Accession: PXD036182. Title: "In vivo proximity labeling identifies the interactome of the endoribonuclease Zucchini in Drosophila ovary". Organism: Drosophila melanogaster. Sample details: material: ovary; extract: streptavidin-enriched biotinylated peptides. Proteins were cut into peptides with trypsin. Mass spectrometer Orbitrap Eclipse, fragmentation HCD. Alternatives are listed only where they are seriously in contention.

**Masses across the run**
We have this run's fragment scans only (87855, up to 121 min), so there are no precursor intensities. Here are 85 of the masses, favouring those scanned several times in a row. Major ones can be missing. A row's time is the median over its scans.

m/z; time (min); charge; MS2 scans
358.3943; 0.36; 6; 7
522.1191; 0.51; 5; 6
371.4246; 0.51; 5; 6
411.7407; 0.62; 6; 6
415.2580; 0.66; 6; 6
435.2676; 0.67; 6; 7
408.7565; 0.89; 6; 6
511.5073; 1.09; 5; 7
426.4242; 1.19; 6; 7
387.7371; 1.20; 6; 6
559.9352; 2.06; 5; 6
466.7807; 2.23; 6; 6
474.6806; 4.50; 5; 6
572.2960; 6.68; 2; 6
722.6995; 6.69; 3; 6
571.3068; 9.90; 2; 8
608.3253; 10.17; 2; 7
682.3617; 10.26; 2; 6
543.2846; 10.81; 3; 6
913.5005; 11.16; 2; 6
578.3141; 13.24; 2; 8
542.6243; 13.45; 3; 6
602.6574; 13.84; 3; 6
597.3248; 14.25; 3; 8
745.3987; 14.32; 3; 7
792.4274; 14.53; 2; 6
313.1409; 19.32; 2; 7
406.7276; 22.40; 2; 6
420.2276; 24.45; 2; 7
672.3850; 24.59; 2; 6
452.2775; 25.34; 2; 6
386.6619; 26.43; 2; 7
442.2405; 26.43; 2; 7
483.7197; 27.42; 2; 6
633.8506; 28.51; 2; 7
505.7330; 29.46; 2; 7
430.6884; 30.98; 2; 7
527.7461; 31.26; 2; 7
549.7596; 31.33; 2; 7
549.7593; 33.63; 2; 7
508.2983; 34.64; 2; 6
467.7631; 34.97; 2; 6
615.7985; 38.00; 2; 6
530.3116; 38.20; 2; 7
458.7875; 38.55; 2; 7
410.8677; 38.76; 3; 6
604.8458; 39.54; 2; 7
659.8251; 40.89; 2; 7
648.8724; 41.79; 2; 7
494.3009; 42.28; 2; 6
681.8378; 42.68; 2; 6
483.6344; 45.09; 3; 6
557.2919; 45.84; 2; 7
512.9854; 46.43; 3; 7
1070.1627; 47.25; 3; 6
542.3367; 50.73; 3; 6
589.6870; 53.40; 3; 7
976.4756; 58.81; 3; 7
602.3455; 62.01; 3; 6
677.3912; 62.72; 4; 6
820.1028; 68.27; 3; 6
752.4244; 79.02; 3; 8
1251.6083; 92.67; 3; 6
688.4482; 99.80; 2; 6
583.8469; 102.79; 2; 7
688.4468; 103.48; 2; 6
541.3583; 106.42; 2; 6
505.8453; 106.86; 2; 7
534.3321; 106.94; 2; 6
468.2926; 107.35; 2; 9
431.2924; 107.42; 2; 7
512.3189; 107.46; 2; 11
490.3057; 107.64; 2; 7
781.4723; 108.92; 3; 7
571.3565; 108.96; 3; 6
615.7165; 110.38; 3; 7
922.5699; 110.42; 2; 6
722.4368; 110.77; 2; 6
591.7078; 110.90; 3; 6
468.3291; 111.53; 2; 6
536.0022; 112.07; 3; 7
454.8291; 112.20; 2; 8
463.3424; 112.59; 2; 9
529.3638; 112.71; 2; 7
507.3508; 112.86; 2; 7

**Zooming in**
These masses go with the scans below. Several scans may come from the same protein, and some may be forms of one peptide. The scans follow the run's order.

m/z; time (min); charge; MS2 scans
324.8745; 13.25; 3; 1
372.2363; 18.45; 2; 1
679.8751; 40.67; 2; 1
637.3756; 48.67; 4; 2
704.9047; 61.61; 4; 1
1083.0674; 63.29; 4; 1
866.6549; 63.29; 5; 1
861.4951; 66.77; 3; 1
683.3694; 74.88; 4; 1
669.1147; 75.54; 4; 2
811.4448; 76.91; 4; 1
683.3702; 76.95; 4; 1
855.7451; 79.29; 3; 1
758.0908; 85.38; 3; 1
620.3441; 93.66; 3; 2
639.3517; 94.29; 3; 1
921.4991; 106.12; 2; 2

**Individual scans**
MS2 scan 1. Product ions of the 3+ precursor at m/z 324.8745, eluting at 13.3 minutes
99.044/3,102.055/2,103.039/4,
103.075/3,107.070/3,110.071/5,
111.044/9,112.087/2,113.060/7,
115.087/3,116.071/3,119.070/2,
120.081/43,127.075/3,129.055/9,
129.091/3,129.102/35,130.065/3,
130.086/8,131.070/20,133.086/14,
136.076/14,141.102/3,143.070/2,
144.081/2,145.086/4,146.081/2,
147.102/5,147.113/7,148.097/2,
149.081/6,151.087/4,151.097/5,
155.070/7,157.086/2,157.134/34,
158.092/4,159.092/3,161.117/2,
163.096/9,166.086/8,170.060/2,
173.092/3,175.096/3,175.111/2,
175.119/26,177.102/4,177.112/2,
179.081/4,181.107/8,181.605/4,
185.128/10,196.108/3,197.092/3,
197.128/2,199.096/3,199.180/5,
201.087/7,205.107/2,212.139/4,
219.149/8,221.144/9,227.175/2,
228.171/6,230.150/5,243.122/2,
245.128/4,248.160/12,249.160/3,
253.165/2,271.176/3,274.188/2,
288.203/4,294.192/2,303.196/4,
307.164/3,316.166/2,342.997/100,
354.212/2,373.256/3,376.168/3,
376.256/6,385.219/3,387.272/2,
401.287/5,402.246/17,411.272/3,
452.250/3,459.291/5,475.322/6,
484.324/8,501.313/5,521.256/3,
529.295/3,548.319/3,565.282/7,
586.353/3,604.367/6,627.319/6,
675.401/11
Ranked matches:
  ALLAEVKTK (99%)
Source protein: LD30448p (CG10576, Q5U0Z2)
Fragment assignments:
129.102  y(1)-H2O
157.134  a(2)
248.160  y(2)
675.401  y(6)
185.128  b(2)
130.086  y(1)-NH3
147.113  y(1)
376.256  y(3)
475.322  y(4)
604.367  y(5)
230.150  y(2)-H2O
586.353  y(5)-H2O
116.071  y(2)-NH3²⁺
102.055  immonium E

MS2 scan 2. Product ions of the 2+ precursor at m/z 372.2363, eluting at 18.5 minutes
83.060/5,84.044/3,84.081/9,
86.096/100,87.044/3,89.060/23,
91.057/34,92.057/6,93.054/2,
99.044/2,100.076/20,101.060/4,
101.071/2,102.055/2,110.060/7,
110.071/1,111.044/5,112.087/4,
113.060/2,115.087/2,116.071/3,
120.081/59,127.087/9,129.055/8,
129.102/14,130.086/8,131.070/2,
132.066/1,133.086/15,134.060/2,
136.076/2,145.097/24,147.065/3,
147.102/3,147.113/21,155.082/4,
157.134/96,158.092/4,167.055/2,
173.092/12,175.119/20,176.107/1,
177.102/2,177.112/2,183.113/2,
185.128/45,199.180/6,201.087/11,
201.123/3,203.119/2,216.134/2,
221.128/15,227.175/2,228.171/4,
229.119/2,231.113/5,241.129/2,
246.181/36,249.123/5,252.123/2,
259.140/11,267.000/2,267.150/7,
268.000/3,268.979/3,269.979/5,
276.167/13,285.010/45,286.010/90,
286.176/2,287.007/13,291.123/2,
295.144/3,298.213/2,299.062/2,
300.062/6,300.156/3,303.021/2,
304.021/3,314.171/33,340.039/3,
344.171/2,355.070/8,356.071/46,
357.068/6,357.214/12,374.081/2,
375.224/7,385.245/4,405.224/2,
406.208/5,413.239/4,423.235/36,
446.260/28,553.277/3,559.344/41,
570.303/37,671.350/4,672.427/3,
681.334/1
Relative to scan 1, the neutral mass is about 229.14 Da lighter. Shared peaks include that scan's b(2) and y(1). Moved by the same mass: scan 1's y(4) to 246.181 (y(2) here), y(5) to 375.224 (y(3) here), y(6) to 446.260 (y(4) here).
Ranked matches:
  ALLAEVK (99%)
Source protein: LD30448p (CG10576, Q5U0Z2)
Fragment assignments:
86.096  immonium L/I
157.134  a(2)
185.128  b(2)
559.344  y(5)
246.181  y(2)
314.171  int LAE
446.260  y(4)
147.113  y(1)
129.102  y(1)-H2O
357.214  y(3)-H2O
84.081  immonium K-NH3
130.086  y(1)-NH3
375.224  y(3)
413.239  int LAEV
228.171  y(2)-H2O
300.156  int AEV
672.427  y(6)
84.044  immonium E-H2O
102.055  immonium E
298.213  b(3)

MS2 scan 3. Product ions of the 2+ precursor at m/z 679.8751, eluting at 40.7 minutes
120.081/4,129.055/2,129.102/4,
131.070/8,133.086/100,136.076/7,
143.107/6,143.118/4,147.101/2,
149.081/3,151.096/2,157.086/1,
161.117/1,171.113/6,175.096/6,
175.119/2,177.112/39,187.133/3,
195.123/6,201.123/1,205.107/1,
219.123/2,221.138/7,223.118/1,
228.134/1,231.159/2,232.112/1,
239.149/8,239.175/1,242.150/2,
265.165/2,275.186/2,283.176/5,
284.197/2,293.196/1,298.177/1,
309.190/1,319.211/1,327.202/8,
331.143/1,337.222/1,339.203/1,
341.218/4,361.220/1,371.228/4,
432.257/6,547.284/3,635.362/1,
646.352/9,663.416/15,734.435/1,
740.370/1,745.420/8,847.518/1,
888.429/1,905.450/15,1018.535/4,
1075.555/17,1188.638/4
Ranked matches:
  AVIGLC(+57.02)VVDASVR (99%)
Source protein: LD30448p (CG10576, Q5U0Z2)
Fragment assignments:
1075.555  y(10)
905.450  y(8)
646.352  y(6)
745.420  y(7)
171.113  b(2)
432.257  y(4)
341.218  b(4)
143.118  a(2)
1018.535  y(9)
1188.638  y(11)
547.284  y(5)
284.197  b(3)
175.119  y(1)
888.429  y(8)-NH3
331.143  int GLC(+57.02)
361.220  y(3)

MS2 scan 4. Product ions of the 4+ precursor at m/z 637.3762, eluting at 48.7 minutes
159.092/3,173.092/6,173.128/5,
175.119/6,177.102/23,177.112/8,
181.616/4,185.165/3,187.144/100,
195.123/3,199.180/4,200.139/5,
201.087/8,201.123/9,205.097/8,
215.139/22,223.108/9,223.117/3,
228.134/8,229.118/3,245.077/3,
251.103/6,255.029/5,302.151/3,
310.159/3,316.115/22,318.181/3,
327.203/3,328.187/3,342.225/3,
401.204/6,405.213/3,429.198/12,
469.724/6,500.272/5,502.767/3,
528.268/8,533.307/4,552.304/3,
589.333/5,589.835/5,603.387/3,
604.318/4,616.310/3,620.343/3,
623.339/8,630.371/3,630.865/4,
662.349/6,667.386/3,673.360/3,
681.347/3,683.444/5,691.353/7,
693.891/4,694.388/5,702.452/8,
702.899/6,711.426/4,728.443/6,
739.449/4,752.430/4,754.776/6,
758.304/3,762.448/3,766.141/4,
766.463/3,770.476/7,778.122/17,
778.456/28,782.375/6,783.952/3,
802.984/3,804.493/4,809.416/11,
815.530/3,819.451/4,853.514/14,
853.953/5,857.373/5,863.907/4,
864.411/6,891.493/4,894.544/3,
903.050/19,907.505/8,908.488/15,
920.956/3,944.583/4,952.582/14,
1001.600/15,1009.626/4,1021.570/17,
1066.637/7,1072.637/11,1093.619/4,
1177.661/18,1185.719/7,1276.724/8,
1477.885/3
Ranked matches:
  TIAEDLVVTKYKLAGEIVNKTLK (99%)
Source protein: LD30448p (CG10576, Q5U0Z2)
Fragment assignments:
187.144  a(2)
778.456  y(21)³⁺ M+1
316.115  int AED
215.139  b(2)
903.050  y(16)²⁺
778.122  y(21)³⁺
1001.600  y(9)
952.582  y(17)²⁺
853.514  y(15)²⁺
429.198  int IAED
1072.637  y(10)
702.452  y(6)
1066.637  y(19)²⁺
1185.719  y(11)
711.426  y(19)³⁺
1093.619  b(20)²⁺
944.583  y(8)
328.187  int DLV
327.203  int IVN
603.387  y(5)
815.530  y(7)
802.984  y(14)²⁺
894.544  y(16)-NH3²⁺

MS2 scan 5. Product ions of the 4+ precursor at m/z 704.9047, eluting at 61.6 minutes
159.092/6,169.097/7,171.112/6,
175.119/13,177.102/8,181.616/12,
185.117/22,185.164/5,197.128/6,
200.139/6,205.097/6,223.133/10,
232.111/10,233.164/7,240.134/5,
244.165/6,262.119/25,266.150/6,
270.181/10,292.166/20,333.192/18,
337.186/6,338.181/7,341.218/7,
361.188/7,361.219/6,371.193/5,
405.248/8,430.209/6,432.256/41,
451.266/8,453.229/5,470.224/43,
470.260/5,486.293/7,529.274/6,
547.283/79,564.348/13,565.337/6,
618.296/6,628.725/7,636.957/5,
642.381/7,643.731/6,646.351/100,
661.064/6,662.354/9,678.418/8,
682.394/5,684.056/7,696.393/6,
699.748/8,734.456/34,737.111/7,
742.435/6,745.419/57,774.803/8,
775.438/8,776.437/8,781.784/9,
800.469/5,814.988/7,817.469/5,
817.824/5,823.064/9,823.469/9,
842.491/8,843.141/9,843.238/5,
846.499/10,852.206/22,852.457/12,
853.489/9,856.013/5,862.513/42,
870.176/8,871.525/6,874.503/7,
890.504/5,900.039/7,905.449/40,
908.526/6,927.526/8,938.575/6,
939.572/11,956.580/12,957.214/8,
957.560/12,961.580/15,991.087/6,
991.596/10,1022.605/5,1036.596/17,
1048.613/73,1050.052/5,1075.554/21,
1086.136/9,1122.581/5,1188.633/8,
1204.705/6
Against scan 3, this peptide measures about 1457.85 Da heavier. Shared peaks include scan 3's y(3), y(4), y(5), y(6), y(7), y(8), y(10) and y(11).
Ranked matches:
  YKLAGEIVNKTLKAVIGLC(+57.02)VVDASVR (99%)
Source protein: LD30448p (CG10576, Q5U0Z2)
Fragment assignments:
646.351  y(6)
547.283  y(5)
745.419  y(7)
432.256  y(4)
905.449  y(8)
1075.554  y(10)
292.166  b(2)
1036.596  b(19)²⁺
175.119  y(1)
956.580  b(18)²⁺
270.181  int VIG
662.354  b(6)
1086.136  b(20)²⁺
842.491  y(24)³⁺
1188.633  y(11)
775.438  b(7)
405.248  b(3)
874.503  b(8)
814.988  b(15)²⁺
900.039  b(17)²⁺
341.218  int AVIG
200.139  int KA
529.274  y(5)-H2O
430.209  int GLC(+57.02)V
361.219  y(3)
171.112  int AV
871.525  b(16)²⁺
371.193  int LAGE
453.229  y(8)²⁺
800.469  y(15)²⁺
Probable second peptide in the scan: GFGVSVQGIIIYR (2+), giving b(2) 205.097, b(3) 262.119, y(2) 338.181, b(4) 361.188, y(3) 451.266, y(4) 564.348, y(6) 734.456, y(7) 862.513, y(8) 961.580, y(9) 1048.613, y(11) 1204.705

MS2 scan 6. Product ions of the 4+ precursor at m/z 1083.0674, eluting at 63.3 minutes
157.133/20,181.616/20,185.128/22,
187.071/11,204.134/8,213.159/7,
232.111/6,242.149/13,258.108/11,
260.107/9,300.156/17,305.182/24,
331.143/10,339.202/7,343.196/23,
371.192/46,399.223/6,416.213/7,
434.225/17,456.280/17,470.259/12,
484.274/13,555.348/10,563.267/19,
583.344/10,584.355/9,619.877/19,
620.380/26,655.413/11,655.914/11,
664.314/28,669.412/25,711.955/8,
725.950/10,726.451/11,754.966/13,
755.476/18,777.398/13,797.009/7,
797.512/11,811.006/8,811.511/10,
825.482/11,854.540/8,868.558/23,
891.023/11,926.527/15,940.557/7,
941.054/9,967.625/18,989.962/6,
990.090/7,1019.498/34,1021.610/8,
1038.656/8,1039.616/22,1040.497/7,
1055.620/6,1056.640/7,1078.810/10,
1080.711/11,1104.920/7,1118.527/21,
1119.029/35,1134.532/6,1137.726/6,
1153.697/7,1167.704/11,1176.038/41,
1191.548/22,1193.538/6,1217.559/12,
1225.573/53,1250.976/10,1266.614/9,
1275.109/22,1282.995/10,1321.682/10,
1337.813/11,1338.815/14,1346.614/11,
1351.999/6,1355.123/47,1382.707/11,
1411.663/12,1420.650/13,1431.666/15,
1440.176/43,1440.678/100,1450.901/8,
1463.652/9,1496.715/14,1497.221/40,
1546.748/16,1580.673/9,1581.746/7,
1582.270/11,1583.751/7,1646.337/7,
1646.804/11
Ranked matches:
  LAGEIVNKTLKAVIGLC(+57.02)VVDASVREIC(+57.02)TQGDNQLTEETGK (99%)
Source protein: LD30448p (CG10576, Q5U0Z2)
Fragment assignments:
1440.678  y(26)²⁺ M+1
1225.573  y(22)²⁺
1355.123  y(24)²⁺
371.192  b(4)
1440.176  y(26)²⁺
1176.038  y(21)²⁺
1497.221  y(27)²⁺ M+1
1119.029  y(20)²⁺ M+1
1019.498  y(9)
664.314  y(6)
620.380  b(12)²⁺ M+1
669.412  b(13)²⁺
305.182  y(3)
343.196  a(4)
1039.616  b(10)
1275.109  y(23)²⁺
185.128  b(2)
1191.548  y(11)
1118.527  y(20)²⁺
157.133  a(2)
619.877  b(12)²⁺
563.267  y(5)
434.225  y(4)
300.156  int GEI
456.280  a(5)
1431.666  y(26)-NH3²⁺
926.527  b(9)
1496.715  y(27)²⁺
1338.815  b(13) M+1
484.274  b(5)
1420.650  y(13)
777.398  y(7)
242.149  b(3)
1411.663  y(25)²⁺
258.108  int AGE
891.023  b(17)²⁺
1346.614  y(24)-NH3²⁺
187.071  int GE
825.482  b(8)
1337.813  b(13)
1167.704  b(11)
726.451  b(14)²⁺ M+1
555.348  a(6)
331.143  int GLC(+57.02)
583.344  b(6)
811.511  b(16)²⁺ M+1
725.950  b(14)²⁺
1078.810  precursor-NH3⁴⁺
260.107  int C(+57.02)V
584.355  b(11)²⁺
1580.673  y(14)
941.054  b(18)²⁺ M+1
204.134  y(2)
1450.901  b(14)
811.006  b(16)²⁺
1021.610  b(10)-H2O
416.213  y(4)-H2O
990.090  b(19)²⁺
940.557  b(18)²⁺
213.159  int IV
1134.532  y(10)
989.962  y(17)²⁺
399.223  int GEIV
232.111  int C(+57.02)V-CO

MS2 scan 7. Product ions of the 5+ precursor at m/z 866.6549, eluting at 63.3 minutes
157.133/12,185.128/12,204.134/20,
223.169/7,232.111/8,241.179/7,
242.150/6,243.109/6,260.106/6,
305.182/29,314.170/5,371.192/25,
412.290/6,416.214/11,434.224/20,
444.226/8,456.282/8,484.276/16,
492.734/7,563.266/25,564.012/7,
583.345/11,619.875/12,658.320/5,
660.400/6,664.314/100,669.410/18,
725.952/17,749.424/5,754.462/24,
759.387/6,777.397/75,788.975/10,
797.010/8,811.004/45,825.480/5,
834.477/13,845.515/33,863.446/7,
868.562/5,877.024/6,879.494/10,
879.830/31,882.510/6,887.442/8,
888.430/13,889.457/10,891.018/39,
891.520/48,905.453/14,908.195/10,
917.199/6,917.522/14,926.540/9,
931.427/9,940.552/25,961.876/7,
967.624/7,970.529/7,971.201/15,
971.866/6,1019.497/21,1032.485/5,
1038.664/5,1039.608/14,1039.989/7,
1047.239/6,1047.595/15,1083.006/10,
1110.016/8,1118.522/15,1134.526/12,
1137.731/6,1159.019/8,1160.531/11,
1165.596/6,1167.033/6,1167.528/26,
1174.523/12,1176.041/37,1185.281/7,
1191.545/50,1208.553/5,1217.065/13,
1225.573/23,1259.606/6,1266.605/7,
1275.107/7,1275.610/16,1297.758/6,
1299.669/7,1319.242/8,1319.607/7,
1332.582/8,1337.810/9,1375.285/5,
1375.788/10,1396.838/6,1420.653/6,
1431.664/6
Same neutral mass as scan 6, at another charge and at about the same time. Recurring here: scan 6's y(9), y(10), y(11), y(13), y(20)²⁺, y(21)²⁺, y(22)²⁺ and y(23)²⁺.
Ranked matches:
  LAGEIVNKTLKAVIGLC(+57.02)VVDASVREIC(+57.02)TQGDNQLTEETGK (99%)
Source protein: LD30448p (CG10576, Q5U0Z2)
Fragment assignments:
664.314  y(6)
777.397  y(7)
1191.545  y(11)
891.520  b(17)²⁺ M+1
811.004  b(16)²⁺
891.018  b(17)²⁺
1176.041  y(21)²⁺
879.830  b(25)³⁺ M+1
305.182  y(3)
1167.528  y(21)-NH3²⁺
371.192  b(4)
940.552  b(18)²⁺
563.266  y(5)
754.462  b(15)²⁺
1225.573  y(22)²⁺
1019.497  y(9)
434.224  y(4)
204.134  y(2)
669.410  b(13)²⁺
725.952  b(14)²⁺
1275.610  y(23)²⁺ M+1
484.276  b(5)
1047.595  b(20)²⁺
1118.522  y(20)²⁺
1039.608  b(10)
905.453  y(8)
888.430  y(8)-NH3
1217.065  y(22)-NH3²⁺
185.128  b(2)
619.875  b(12)²⁺
157.133  a(2)
1174.523  y(11)-NH3
1134.526  y(10)
583.345  b(6)
416.214  y(4)-H2O
1083.006  y(19)²⁺
879.494  b(25)³⁺
1375.788  b(26)²⁺ M+1
1337.810  b(13)
456.282  a(5)
444.226  y(8)-H2O²⁺
887.442  y(8)-H2O
1110.016  y(20)-NH3²⁺
232.111  int C(+57.02)V-CO
1266.605  y(23)-NH3²⁺
1319.607  y(12)
970.529  b(27)³⁺
1275.107  y(23)²⁺
243.109  int NQ
1420.653  y(13)
759.387  y(7)-H2O
660.400  b(19)³⁺
242.150  b(3)
882.510  b(17)-NH3²⁺
917.199  b(26)³⁺
1167.033  y(21)-H2O²⁺
1431.664  y(26)-NH3²⁺
260.106  int C(+57.02)V
412.290  int LKAV
1375.285  b(26)²⁺
314.170  int VVD
825.480  b(8)

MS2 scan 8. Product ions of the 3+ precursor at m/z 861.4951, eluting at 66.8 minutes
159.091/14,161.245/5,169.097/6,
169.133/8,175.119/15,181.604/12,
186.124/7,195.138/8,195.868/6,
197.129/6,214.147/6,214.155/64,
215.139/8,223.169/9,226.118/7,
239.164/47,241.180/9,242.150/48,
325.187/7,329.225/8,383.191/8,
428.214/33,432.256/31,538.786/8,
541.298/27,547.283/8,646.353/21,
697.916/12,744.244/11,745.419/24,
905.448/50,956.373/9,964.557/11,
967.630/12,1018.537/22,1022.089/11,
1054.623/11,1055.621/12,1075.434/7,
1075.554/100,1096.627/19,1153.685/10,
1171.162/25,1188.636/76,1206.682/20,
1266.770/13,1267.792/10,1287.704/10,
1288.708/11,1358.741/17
Relative to scan 5, the neutral mass is about 234.13 Da lighter. Shared peaks include that scan's y(1), y(4), y(5), y(6), y(7), y(8), y(10) and y(11). Moved by the same mass, divided by the ion's charge: scan 5's b(7) to 541.298 (b(5) here), b(15)²⁺ to 697.916 (b(13)²⁺ here).
Ranked matches:
  (+57.02)-LAGEIVNKTLKAVIGLC(+57.02)VVDASVR (85%)
Source protein: LD30448p (CG10576, Q5U0Z2)
Fragment assignments:
1075.554  y(10)
1188.636  y(11)
214.155  a(2)
905.448  y(8)
242.150  b(2)
428.214  b(4)
432.256  y(4)
541.298  b(5)
1171.162  y(22)²⁺
745.419  y(7)
1018.537  y(9)
646.353  y(6)
1206.682  y(23)²⁺
1096.627  b(10)
1358.741  y(13)
175.119  y(1)
697.916  b(13)²⁺
1288.708  y(12) M+1
1287.704  y(12)
215.139  int TL
547.283  y(5)
197.129  int TL-H2O

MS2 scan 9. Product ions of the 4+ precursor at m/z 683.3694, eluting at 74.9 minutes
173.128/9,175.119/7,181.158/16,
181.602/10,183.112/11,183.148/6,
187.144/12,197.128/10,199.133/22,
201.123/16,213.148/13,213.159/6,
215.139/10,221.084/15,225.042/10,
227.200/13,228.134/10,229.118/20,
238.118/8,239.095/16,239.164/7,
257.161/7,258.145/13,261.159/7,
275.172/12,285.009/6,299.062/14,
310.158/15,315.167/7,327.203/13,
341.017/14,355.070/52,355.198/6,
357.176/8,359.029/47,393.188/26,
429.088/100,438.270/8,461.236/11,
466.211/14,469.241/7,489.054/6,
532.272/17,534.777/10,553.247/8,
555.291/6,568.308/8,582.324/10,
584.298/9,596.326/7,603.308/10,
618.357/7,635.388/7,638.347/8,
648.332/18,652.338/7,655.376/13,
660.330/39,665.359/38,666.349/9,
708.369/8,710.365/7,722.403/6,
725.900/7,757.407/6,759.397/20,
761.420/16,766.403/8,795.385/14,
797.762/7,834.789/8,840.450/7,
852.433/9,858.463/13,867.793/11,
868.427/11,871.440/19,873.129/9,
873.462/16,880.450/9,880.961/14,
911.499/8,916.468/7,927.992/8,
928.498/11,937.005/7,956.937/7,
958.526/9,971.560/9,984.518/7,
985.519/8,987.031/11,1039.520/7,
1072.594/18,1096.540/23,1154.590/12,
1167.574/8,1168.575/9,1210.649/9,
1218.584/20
Ranked matches:
  IDLGAH(+57.02)IDGFIAVAAHTIVVGAAADQK (50%)
  (+57.02)-IDLGAHIDGFIAVAAHTIVVGAAADQK (10%)
  IDLGAHID(+57.02)GFIAVAAHTIVVGAAADQK (5%)
The doubt is over which residue is modified.
Source protein: LD30448p (CG10576, Q5U0Z2), if the peptide is right
Fragment assignments for the leading candidate:
660.330  y(7)
1096.540  b(10)
759.397  y(8)
229.118  b(2)
871.440  b(17)-H2O²⁺
1072.594  y(11)
532.272  y(5)
201.123  a(2)
761.420  b(15)²⁺
873.462  y(26)³⁺ M+1
258.145  y(2)-NH3
858.463  y(9)
327.203  int VVGA
275.172  y(2)
461.236  y(4)
928.498  b(18)-H2O²⁺ M+1
603.308  y(6)
228.134  int VGA
880.450  b(17)²⁺
873.129  y(26)³⁺
971.560  y(10)
357.176  int DLGA
927.992  b(18)-H2O²⁺
834.789  y(25)³⁺
911.499  y(19)-NH3²⁺
257.161  y(2)-H2O
596.326  y(12)-H2O²⁺
937.005  b(18)²⁺
725.900  b(14)²⁺
840.450  y(9)-H2O
757.407  b(23)³⁺

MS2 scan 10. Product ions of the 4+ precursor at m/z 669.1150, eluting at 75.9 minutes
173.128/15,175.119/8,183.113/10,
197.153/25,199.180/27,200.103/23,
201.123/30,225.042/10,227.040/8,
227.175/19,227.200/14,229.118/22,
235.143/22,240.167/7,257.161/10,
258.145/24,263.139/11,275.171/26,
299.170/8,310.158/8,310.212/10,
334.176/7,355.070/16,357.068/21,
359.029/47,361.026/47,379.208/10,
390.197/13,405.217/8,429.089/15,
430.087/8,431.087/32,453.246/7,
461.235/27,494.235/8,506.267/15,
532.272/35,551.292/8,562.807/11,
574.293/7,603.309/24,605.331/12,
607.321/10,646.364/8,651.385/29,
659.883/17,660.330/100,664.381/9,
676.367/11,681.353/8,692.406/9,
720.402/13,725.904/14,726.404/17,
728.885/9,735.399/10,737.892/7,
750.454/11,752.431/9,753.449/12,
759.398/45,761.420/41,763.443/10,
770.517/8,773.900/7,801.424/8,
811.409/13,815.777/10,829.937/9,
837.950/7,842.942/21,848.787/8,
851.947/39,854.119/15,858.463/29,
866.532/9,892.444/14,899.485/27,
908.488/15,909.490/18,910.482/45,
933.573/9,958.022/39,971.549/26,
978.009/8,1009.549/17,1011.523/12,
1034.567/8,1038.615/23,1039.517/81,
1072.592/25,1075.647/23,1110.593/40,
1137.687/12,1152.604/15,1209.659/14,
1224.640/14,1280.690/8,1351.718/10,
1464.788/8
Ranked matches:
  IDLGAHIDGFIAVAAHTIVVGAAADQK (99%)
Source protein: LD30448p (CG10576, Q5U0Z2)
Fragment assignments:
660.330  y(7)
1039.517  b(10)
759.398  y(8)
761.420  y(16)²⁺
958.022  b(19)²⁺
851.947  b(17)²⁺
532.272  y(5)
201.123  a(2)
858.463  y(9)
899.485  b(18)-H2O²⁺
461.235  y(4)
275.171  y(2)
971.549  y(10)
1072.592  y(11)
258.145  y(2)-NH3
603.309  y(6)
200.103  int GAA
229.118  b(2)
842.942  b(17)-H2O²⁺
726.404  y(15)²⁺ M+1
854.119  y(26)³⁺
908.488  b(18)²⁺
1152.604  b(11)
892.444  b(9)
725.904  y(15)²⁺
1209.659  y(12)
390.197  y(3)
720.402  b(7)
605.331  y(12)²⁺
1011.523  a(10)
676.367  y(14)²⁺
735.399  y(22)³⁺
1351.718  y(14)
607.321  b(6)
379.208  int LGAH
815.777  y(25)³⁺
257.161  y(2)-H2O
692.406  a(7)
299.170  int VGAA
1464.788  b(15)
801.424  b(16)²⁺
1280.690  y(13)

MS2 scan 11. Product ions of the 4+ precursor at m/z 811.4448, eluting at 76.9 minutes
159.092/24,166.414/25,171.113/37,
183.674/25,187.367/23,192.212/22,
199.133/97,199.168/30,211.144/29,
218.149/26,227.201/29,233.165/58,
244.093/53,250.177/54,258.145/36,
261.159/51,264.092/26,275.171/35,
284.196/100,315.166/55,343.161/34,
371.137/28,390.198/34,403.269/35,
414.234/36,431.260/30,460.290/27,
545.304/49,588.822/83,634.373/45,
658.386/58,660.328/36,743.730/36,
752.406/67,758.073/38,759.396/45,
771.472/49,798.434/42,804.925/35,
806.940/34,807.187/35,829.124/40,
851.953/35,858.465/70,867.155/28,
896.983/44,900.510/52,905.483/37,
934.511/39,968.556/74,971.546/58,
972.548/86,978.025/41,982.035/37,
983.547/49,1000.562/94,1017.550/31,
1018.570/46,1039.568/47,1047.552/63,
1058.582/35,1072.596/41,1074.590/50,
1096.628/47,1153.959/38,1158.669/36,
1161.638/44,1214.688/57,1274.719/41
Compared with scan 10, this peptide measures about 569.32 Da heavier. Shared peaks include that scan's y(2), y(3), y(7), y(8), y(9), y(10) and y(11). Shifted by that mass: that scan's b(2) to 798.434 (b(8) here).
Ranked matches:
  AGDVVKIDLGAHIDGFIAVAAHTIVVGAAADQK (99%)
Source protein: LD30448p (CG10576, Q5U0Z2)
Fragment assignments:
284.196  int IAV
1000.562  y(30)³⁺
588.822  b(12)²⁺
858.465  y(9)
752.406  y(16)-H2O²⁺
971.546  y(10)
315.166  a(4)
244.093  b(3)
1039.568  b(11)
759.396  y(8)
896.983  b(18)²⁺
798.434  b(8)
1072.596  y(11)
934.511  y(28)³⁺
758.073  b(23)³⁺
982.035  b(20)²⁺
660.328  y(7)
258.145  y(2)-NH3
275.171  y(2)
804.925  b(16)²⁺
807.187  precursor-NH3⁴⁺
806.940  precursor-H2O⁴⁺
390.198  y(3)
343.161  b(4)
1017.550  b(21)²⁺

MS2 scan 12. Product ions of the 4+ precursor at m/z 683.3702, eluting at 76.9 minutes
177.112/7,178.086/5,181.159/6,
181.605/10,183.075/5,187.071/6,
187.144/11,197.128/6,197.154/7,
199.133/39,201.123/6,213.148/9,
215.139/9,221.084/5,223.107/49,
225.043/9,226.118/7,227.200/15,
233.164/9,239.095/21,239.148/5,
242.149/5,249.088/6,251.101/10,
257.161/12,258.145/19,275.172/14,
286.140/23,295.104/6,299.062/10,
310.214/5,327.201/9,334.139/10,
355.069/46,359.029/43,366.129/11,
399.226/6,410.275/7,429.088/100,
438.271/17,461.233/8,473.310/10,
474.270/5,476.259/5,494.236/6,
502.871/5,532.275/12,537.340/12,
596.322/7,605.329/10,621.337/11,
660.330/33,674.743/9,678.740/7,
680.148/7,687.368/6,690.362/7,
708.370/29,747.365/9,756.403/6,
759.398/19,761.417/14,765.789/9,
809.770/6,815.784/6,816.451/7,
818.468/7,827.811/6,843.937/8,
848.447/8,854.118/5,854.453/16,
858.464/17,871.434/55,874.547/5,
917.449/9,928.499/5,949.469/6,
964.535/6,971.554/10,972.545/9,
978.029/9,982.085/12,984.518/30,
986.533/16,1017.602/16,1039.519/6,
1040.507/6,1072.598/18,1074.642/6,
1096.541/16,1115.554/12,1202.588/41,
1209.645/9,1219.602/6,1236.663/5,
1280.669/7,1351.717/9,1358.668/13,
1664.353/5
Compared with scan 10, the neutral mass is about 57.02 Da heavier. The peaks in common include that scan's y(8), y(9), y(10), y(11), y(12)²⁺, y(14), y(25)³⁺ and y(26)³⁺. Moved by the same mass, divided by the ion's charge: scan 10's b(2) to 286.140, b(9) to 949.469, b(10) to 1096.541, b(11) to 1209.645, b(19)²⁺ to 986.533.
Ranked matches:
  (+57.02)-IDLGAHIDGFIAVAAHTIVVGAAADQK (85%)
Source protein: LD30448p (CG10576, Q5U0Z2)
Fragment assignments:
660.330  y(7)
286.140  b(2)
759.398  y(8)
258.145  a(2)
1072.598  y(11)
858.464  y(9)
986.533  b(19)²⁺
854.453  y(26)³⁺ M+1
1096.541  b(10)
761.417  b(15)²⁺
275.172  y(2)
532.275  y(5)
257.161  y(2)-H2O
971.554  y(10)
605.329  y(12)²⁺
327.201  int VVGA
1209.645  b(11)
1351.717  y(14)
461.233  y(4)
1280.669  b(12)
690.362  b(13)²⁺
596.322  b(11)-H2O²⁺
949.469  b(9)
815.784  y(25)³⁺
399.226  b(3)
242.149  int LGA
854.118  y(26)³⁺

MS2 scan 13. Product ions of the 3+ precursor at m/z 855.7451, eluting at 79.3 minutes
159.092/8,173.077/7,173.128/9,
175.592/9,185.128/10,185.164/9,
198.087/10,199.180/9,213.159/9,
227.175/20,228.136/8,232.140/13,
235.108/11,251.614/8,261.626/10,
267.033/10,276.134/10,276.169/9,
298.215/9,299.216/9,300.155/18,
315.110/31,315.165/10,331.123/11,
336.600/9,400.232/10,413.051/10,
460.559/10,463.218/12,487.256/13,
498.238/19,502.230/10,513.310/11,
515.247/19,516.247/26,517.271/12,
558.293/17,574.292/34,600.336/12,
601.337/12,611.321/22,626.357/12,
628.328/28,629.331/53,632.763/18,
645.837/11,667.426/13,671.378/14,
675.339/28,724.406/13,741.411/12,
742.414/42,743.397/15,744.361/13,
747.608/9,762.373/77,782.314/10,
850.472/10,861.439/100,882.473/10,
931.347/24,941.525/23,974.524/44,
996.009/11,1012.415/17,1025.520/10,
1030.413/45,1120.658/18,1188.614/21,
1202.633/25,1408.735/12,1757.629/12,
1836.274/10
Ranked matches:
  C(+57.02)TFETYEVYAIDVIVSTGEGVGR (99%)
Source protein: LD30448p (CG10576, Q5U0Z2)
Fragment assignments:
861.439  y(9)
762.373  y(8)
1030.413  b(8)
974.524  y(10)
574.292  y(6)
675.339  y(7)
931.347  b(7)
1188.614  y(12)
300.155  int AID
232.140  y(2)
744.361  y(8)-H2O
517.271  y(5)
463.218  int EVYA

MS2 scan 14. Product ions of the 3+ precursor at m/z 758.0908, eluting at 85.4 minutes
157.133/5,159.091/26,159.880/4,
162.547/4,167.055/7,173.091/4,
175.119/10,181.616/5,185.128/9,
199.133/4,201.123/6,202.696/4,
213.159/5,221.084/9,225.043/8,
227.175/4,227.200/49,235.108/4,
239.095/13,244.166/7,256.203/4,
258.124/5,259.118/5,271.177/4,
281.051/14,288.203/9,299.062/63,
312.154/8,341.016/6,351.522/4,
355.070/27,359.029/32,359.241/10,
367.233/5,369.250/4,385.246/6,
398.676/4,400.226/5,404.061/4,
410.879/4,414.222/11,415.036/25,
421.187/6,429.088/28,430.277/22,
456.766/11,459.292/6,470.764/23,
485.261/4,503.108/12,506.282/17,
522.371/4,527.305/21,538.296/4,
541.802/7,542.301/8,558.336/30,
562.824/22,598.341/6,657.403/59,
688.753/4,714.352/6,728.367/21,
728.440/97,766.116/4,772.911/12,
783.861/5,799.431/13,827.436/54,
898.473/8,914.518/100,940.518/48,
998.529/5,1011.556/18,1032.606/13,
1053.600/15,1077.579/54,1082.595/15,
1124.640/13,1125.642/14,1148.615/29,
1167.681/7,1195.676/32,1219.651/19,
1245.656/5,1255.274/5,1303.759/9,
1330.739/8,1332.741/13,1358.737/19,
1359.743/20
Ranked matches:
  ISGRQADVILAAYWAVQAALR (99%)
Source protein: LD30448p (CG10576, Q5U0Z2)
Fragment assignments:
914.518  y(8)
728.440  y(7)
657.403  y(6)
1077.579  y(9)
827.436  b(8)
940.518  b(9)
1195.676  b(12)
558.336  y(5)
1148.615  y(10)
159.091  immonium W
470.764  b(9)²⁺
430.277  y(4)
562.824  b(11)²⁺
728.367  b(7)
527.305  b(10)²⁺
1359.743  b(13) M+1
1219.651  y(11)
1358.737  b(13)
1053.600  b(10)
1125.642  b(11) M+1
1124.640  b(11)
1332.741  y(12)
799.431  b(15)-H2O²⁺
772.911  b(14)²⁺
414.222  b(8)²⁺
175.119  y(1)
359.241  y(3)
185.128  int LA
288.203  y(2)
1330.739  a(13)
542.301  b(5)
1167.681  a(12)
201.123  b(2)
598.341  b(12)²⁺
421.187  int AYW
213.159  int VI
258.124  int WA
157.133  int LA-CO
369.250  int ILAA
271.177  y(2)-NH3
235.108  int AY
227.175  int IL

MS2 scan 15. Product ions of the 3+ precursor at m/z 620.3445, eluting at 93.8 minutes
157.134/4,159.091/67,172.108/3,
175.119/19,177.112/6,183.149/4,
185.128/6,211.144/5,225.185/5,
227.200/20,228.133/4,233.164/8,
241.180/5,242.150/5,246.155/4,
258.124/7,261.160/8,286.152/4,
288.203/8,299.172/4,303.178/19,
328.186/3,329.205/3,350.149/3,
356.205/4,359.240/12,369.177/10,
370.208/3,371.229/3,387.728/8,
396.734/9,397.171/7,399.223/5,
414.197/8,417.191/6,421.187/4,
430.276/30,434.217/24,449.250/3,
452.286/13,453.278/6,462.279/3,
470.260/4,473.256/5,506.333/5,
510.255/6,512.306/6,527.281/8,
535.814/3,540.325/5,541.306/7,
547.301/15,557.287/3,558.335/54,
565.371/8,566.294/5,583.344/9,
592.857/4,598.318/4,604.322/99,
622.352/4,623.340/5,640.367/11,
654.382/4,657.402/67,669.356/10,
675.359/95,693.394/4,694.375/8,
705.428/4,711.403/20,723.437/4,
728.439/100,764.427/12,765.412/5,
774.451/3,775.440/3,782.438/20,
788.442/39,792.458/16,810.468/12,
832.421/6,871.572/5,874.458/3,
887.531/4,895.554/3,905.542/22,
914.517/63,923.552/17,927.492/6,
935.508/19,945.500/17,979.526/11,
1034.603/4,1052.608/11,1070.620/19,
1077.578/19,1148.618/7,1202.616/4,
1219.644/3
Against scan 14, the neutral mass is about 413.24 Da lighter. Recurring here: that scan's y(4), y(5), y(6), y(7), y(8), y(9), y(10) and y(11). Shifted by that mass: that scan's b(8) to 414.197 (b(4) here), b(9) to 527.281 (b(5) here), b(10) to 640.367 (b(6) here), b(11) to 711.403 (b(7) here), b(12) to 782.438 (b(8) here).
Ranked matches:
  QADVILAAYWAVQAALR (99%)
Source protein: LD30448p (CG10576, Q5U0Z2)
Fragment assignments:
728.439  y(7)
657.402  y(6)
159.091  immonium W
914.517  y(8)
558.335  y(5)
430.276  y(4)
711.403  b(7)
782.438  b(8)
1077.578  y(9)
175.119  y(1)
945.500  b(9)
359.240  y(3)
764.427  b(8)-H2O
640.367  b(6)
288.203  y(2)
527.281  b(5)
694.375  b(7)-NH3
414.197  b(4)
541.306  y(5)-NH3
258.124  int WA
397.171  b(4)-NH3
1148.618  y(10)
510.255  b(5)-NH3
927.492  b(9)-H2O
185.128  int LA
765.412  b(8)-NH3
623.340  b(6)-NH3
399.223  int ADVI
566.294  y(10)-NH3²⁺
693.394  b(7)-H2O
299.172  int AVQ
157.134  int LA-CO
228.133  int VQ
421.187  int AYW
622.352  b(6)-H2O
1202.616  b(11)
328.186  int DVI
1219.644  y(11)
449.250  y(8)-NH3²⁺
329.205  y(6)²⁺
350.149  int YW
370.208  int AVQA
172.108  a(2)

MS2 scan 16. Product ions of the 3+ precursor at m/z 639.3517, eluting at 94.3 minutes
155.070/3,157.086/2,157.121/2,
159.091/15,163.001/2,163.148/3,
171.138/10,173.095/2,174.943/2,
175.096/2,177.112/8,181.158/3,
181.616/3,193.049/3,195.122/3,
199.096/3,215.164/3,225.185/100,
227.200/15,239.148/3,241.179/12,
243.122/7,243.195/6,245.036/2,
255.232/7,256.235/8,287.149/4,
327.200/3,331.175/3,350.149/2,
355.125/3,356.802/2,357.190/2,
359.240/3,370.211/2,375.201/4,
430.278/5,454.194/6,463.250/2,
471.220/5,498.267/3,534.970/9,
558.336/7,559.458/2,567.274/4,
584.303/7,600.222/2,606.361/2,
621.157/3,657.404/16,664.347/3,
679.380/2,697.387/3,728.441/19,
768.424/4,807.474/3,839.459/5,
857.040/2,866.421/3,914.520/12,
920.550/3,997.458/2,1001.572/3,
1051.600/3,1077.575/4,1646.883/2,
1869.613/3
Against scan 15, the neutral mass is about 57.02 Da heavier. The peaks in common include that scan's y(3), y(4), y(5), y(6), y(7), y(8) and y(9). Shifted by that mass: that scan's b(4) to 471.220, b(5) to 584.303, b(6) to 697.387, b(7) to 768.424, b(8) to 839.459.
Ranked matches:
  (+57.02)-QADVILAAYWAVQAALR (70%)
Source protein: LD30448p (CG10576, Q5U0Z2), if the peptide is right
Fragment assignments:
728.441  y(7)
657.404  y(6)
159.091  immonium W
914.520  y(8)
558.336  y(5)
584.303  b(5)
454.194  b(4)-NH3
839.459  b(8)
430.278  y(4)
471.220  b(4)
1077.575  y(9)
567.274  b(5)-NH3
768.424  b(7)
359.240  y(3)
355.125  b(3)-NH3
697.387  b(6)
357.190  int WAV
679.380  b(6)-H2O
370.211  int AVQA

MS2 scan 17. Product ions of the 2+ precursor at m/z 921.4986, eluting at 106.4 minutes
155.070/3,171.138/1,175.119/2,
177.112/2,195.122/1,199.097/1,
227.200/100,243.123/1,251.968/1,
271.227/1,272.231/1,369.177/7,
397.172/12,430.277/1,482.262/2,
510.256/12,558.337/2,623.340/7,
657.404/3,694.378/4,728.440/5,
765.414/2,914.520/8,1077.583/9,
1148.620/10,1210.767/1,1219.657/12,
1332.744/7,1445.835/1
Relative to scan 15, the neutral mass is about 17.03 Da lighter. Shared peaks include scan 15's y(4), y(5), y(6), y(7), y(8), y(9), y(10) and y(11). Shifted by that mass: that scan's b(4) to 397.172, b(5) to 510.256, b(6) to 623.340, b(7) to 694.378, b(8) to 765.414.
Ranked matches:
  (-17.03)-QADVILAAYWAVQAALR (99%)
Source protein: LD30448p (CG10576, Q5U0Z2)
Fragment assignments:
1219.657  y(11)
510.256  b(5)
397.172  b(4)
1148.620  y(10)
1077.583  y(9)
914.520  y(8)
1332.744  y(12)
369.177  a(4)
623.340  b(6)
728.440  y(7)
694.378  b(7)
657.404  y(6)
558.337  y(5)
482.262  a(5)
175.119  y(1)
765.414  b(8)
1445.835  y(13)
430.277  y(4)

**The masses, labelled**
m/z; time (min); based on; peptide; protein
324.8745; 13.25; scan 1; ALLAEVKTK; LD30448p (Q5U0Z2)
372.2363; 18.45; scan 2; ALLAEVK; LD30448p (Q5U0Z2)
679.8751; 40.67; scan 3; AVIGLC(+57.02)VVDASVR; LD30448p (Q5U0Z2)
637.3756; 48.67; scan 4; TIAEDLVVTKYKLAGEIVNKTLK; LD30448p (Q5U0Z2)
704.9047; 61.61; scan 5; YKLAGEIVNKTLKAVIGLC(+57.02)VVDASVR; LD30448p (Q5U0Z2)
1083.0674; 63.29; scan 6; LAGEIVNKTLKAVIGLC(+57.02)VVDASVREIC(+57.02)TQGDNQLTEETGK; LD30448p (Q5U0Z2)
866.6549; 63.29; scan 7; LAGEIVNKTLKAVIGLC(+57.02)VVDASVREIC(+57.02)TQGDNQLTEETGK; LD30448p (Q5U0Z2)
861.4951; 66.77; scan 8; (+57.02)-LAGEIVNKTLKAVIGLC(+57.02)VVDASVR; LD30448p (Q5U0Z2)
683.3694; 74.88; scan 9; IDLGAH(+57.02)IDGFIAVAAHTIVVGAAADQK (uncertain); LD30448p (Q5U0Z2), if the peptide is right
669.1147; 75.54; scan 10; IDLGAHIDGFIAVAAHTIVVGAAADQK; LD30448p (Q5U0Z2)
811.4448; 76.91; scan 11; AGDVVKIDLGAHIDGFIAVAAHTIVVGAAADQK; LD30448p (Q5U0Z2)
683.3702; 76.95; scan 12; (+57.02)-IDLGAHIDGFIAVAAHTIVVGAAADQK; LD30448p (Q5U0Z2)
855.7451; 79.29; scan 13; C(+57.02)TFETYEVYAIDVIVSTGEGVGR; LD30448p (Q5U0Z2)
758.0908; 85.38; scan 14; ISGRQADVILAAYWAVQAALR; LD30448p (Q5U0Z2)
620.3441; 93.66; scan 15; QADVILAAYWAVQAALR; LD30448p (Q5U0Z2)
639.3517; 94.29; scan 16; (+57.02)-QADVILAAYWAVQAALR (uncertain); LD30448p (Q5U0Z2), if the peptide is right
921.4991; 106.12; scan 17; (-17.03)-QADVILAAYWAVQAALR; LD30448p (Q5U0Z2)

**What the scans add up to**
- Scans 1, 2, 3, 4, 5, 6, 7, 8, 10, 11, 12, 13, 14, 15 and 17: 12 peptides of LD30448p (CG10576, Q5U0Z2). These scans cover residues 11-62, 102-155, 216-238 and 263-271 of its 391 residues. Scans 9 and 16 may belong here too.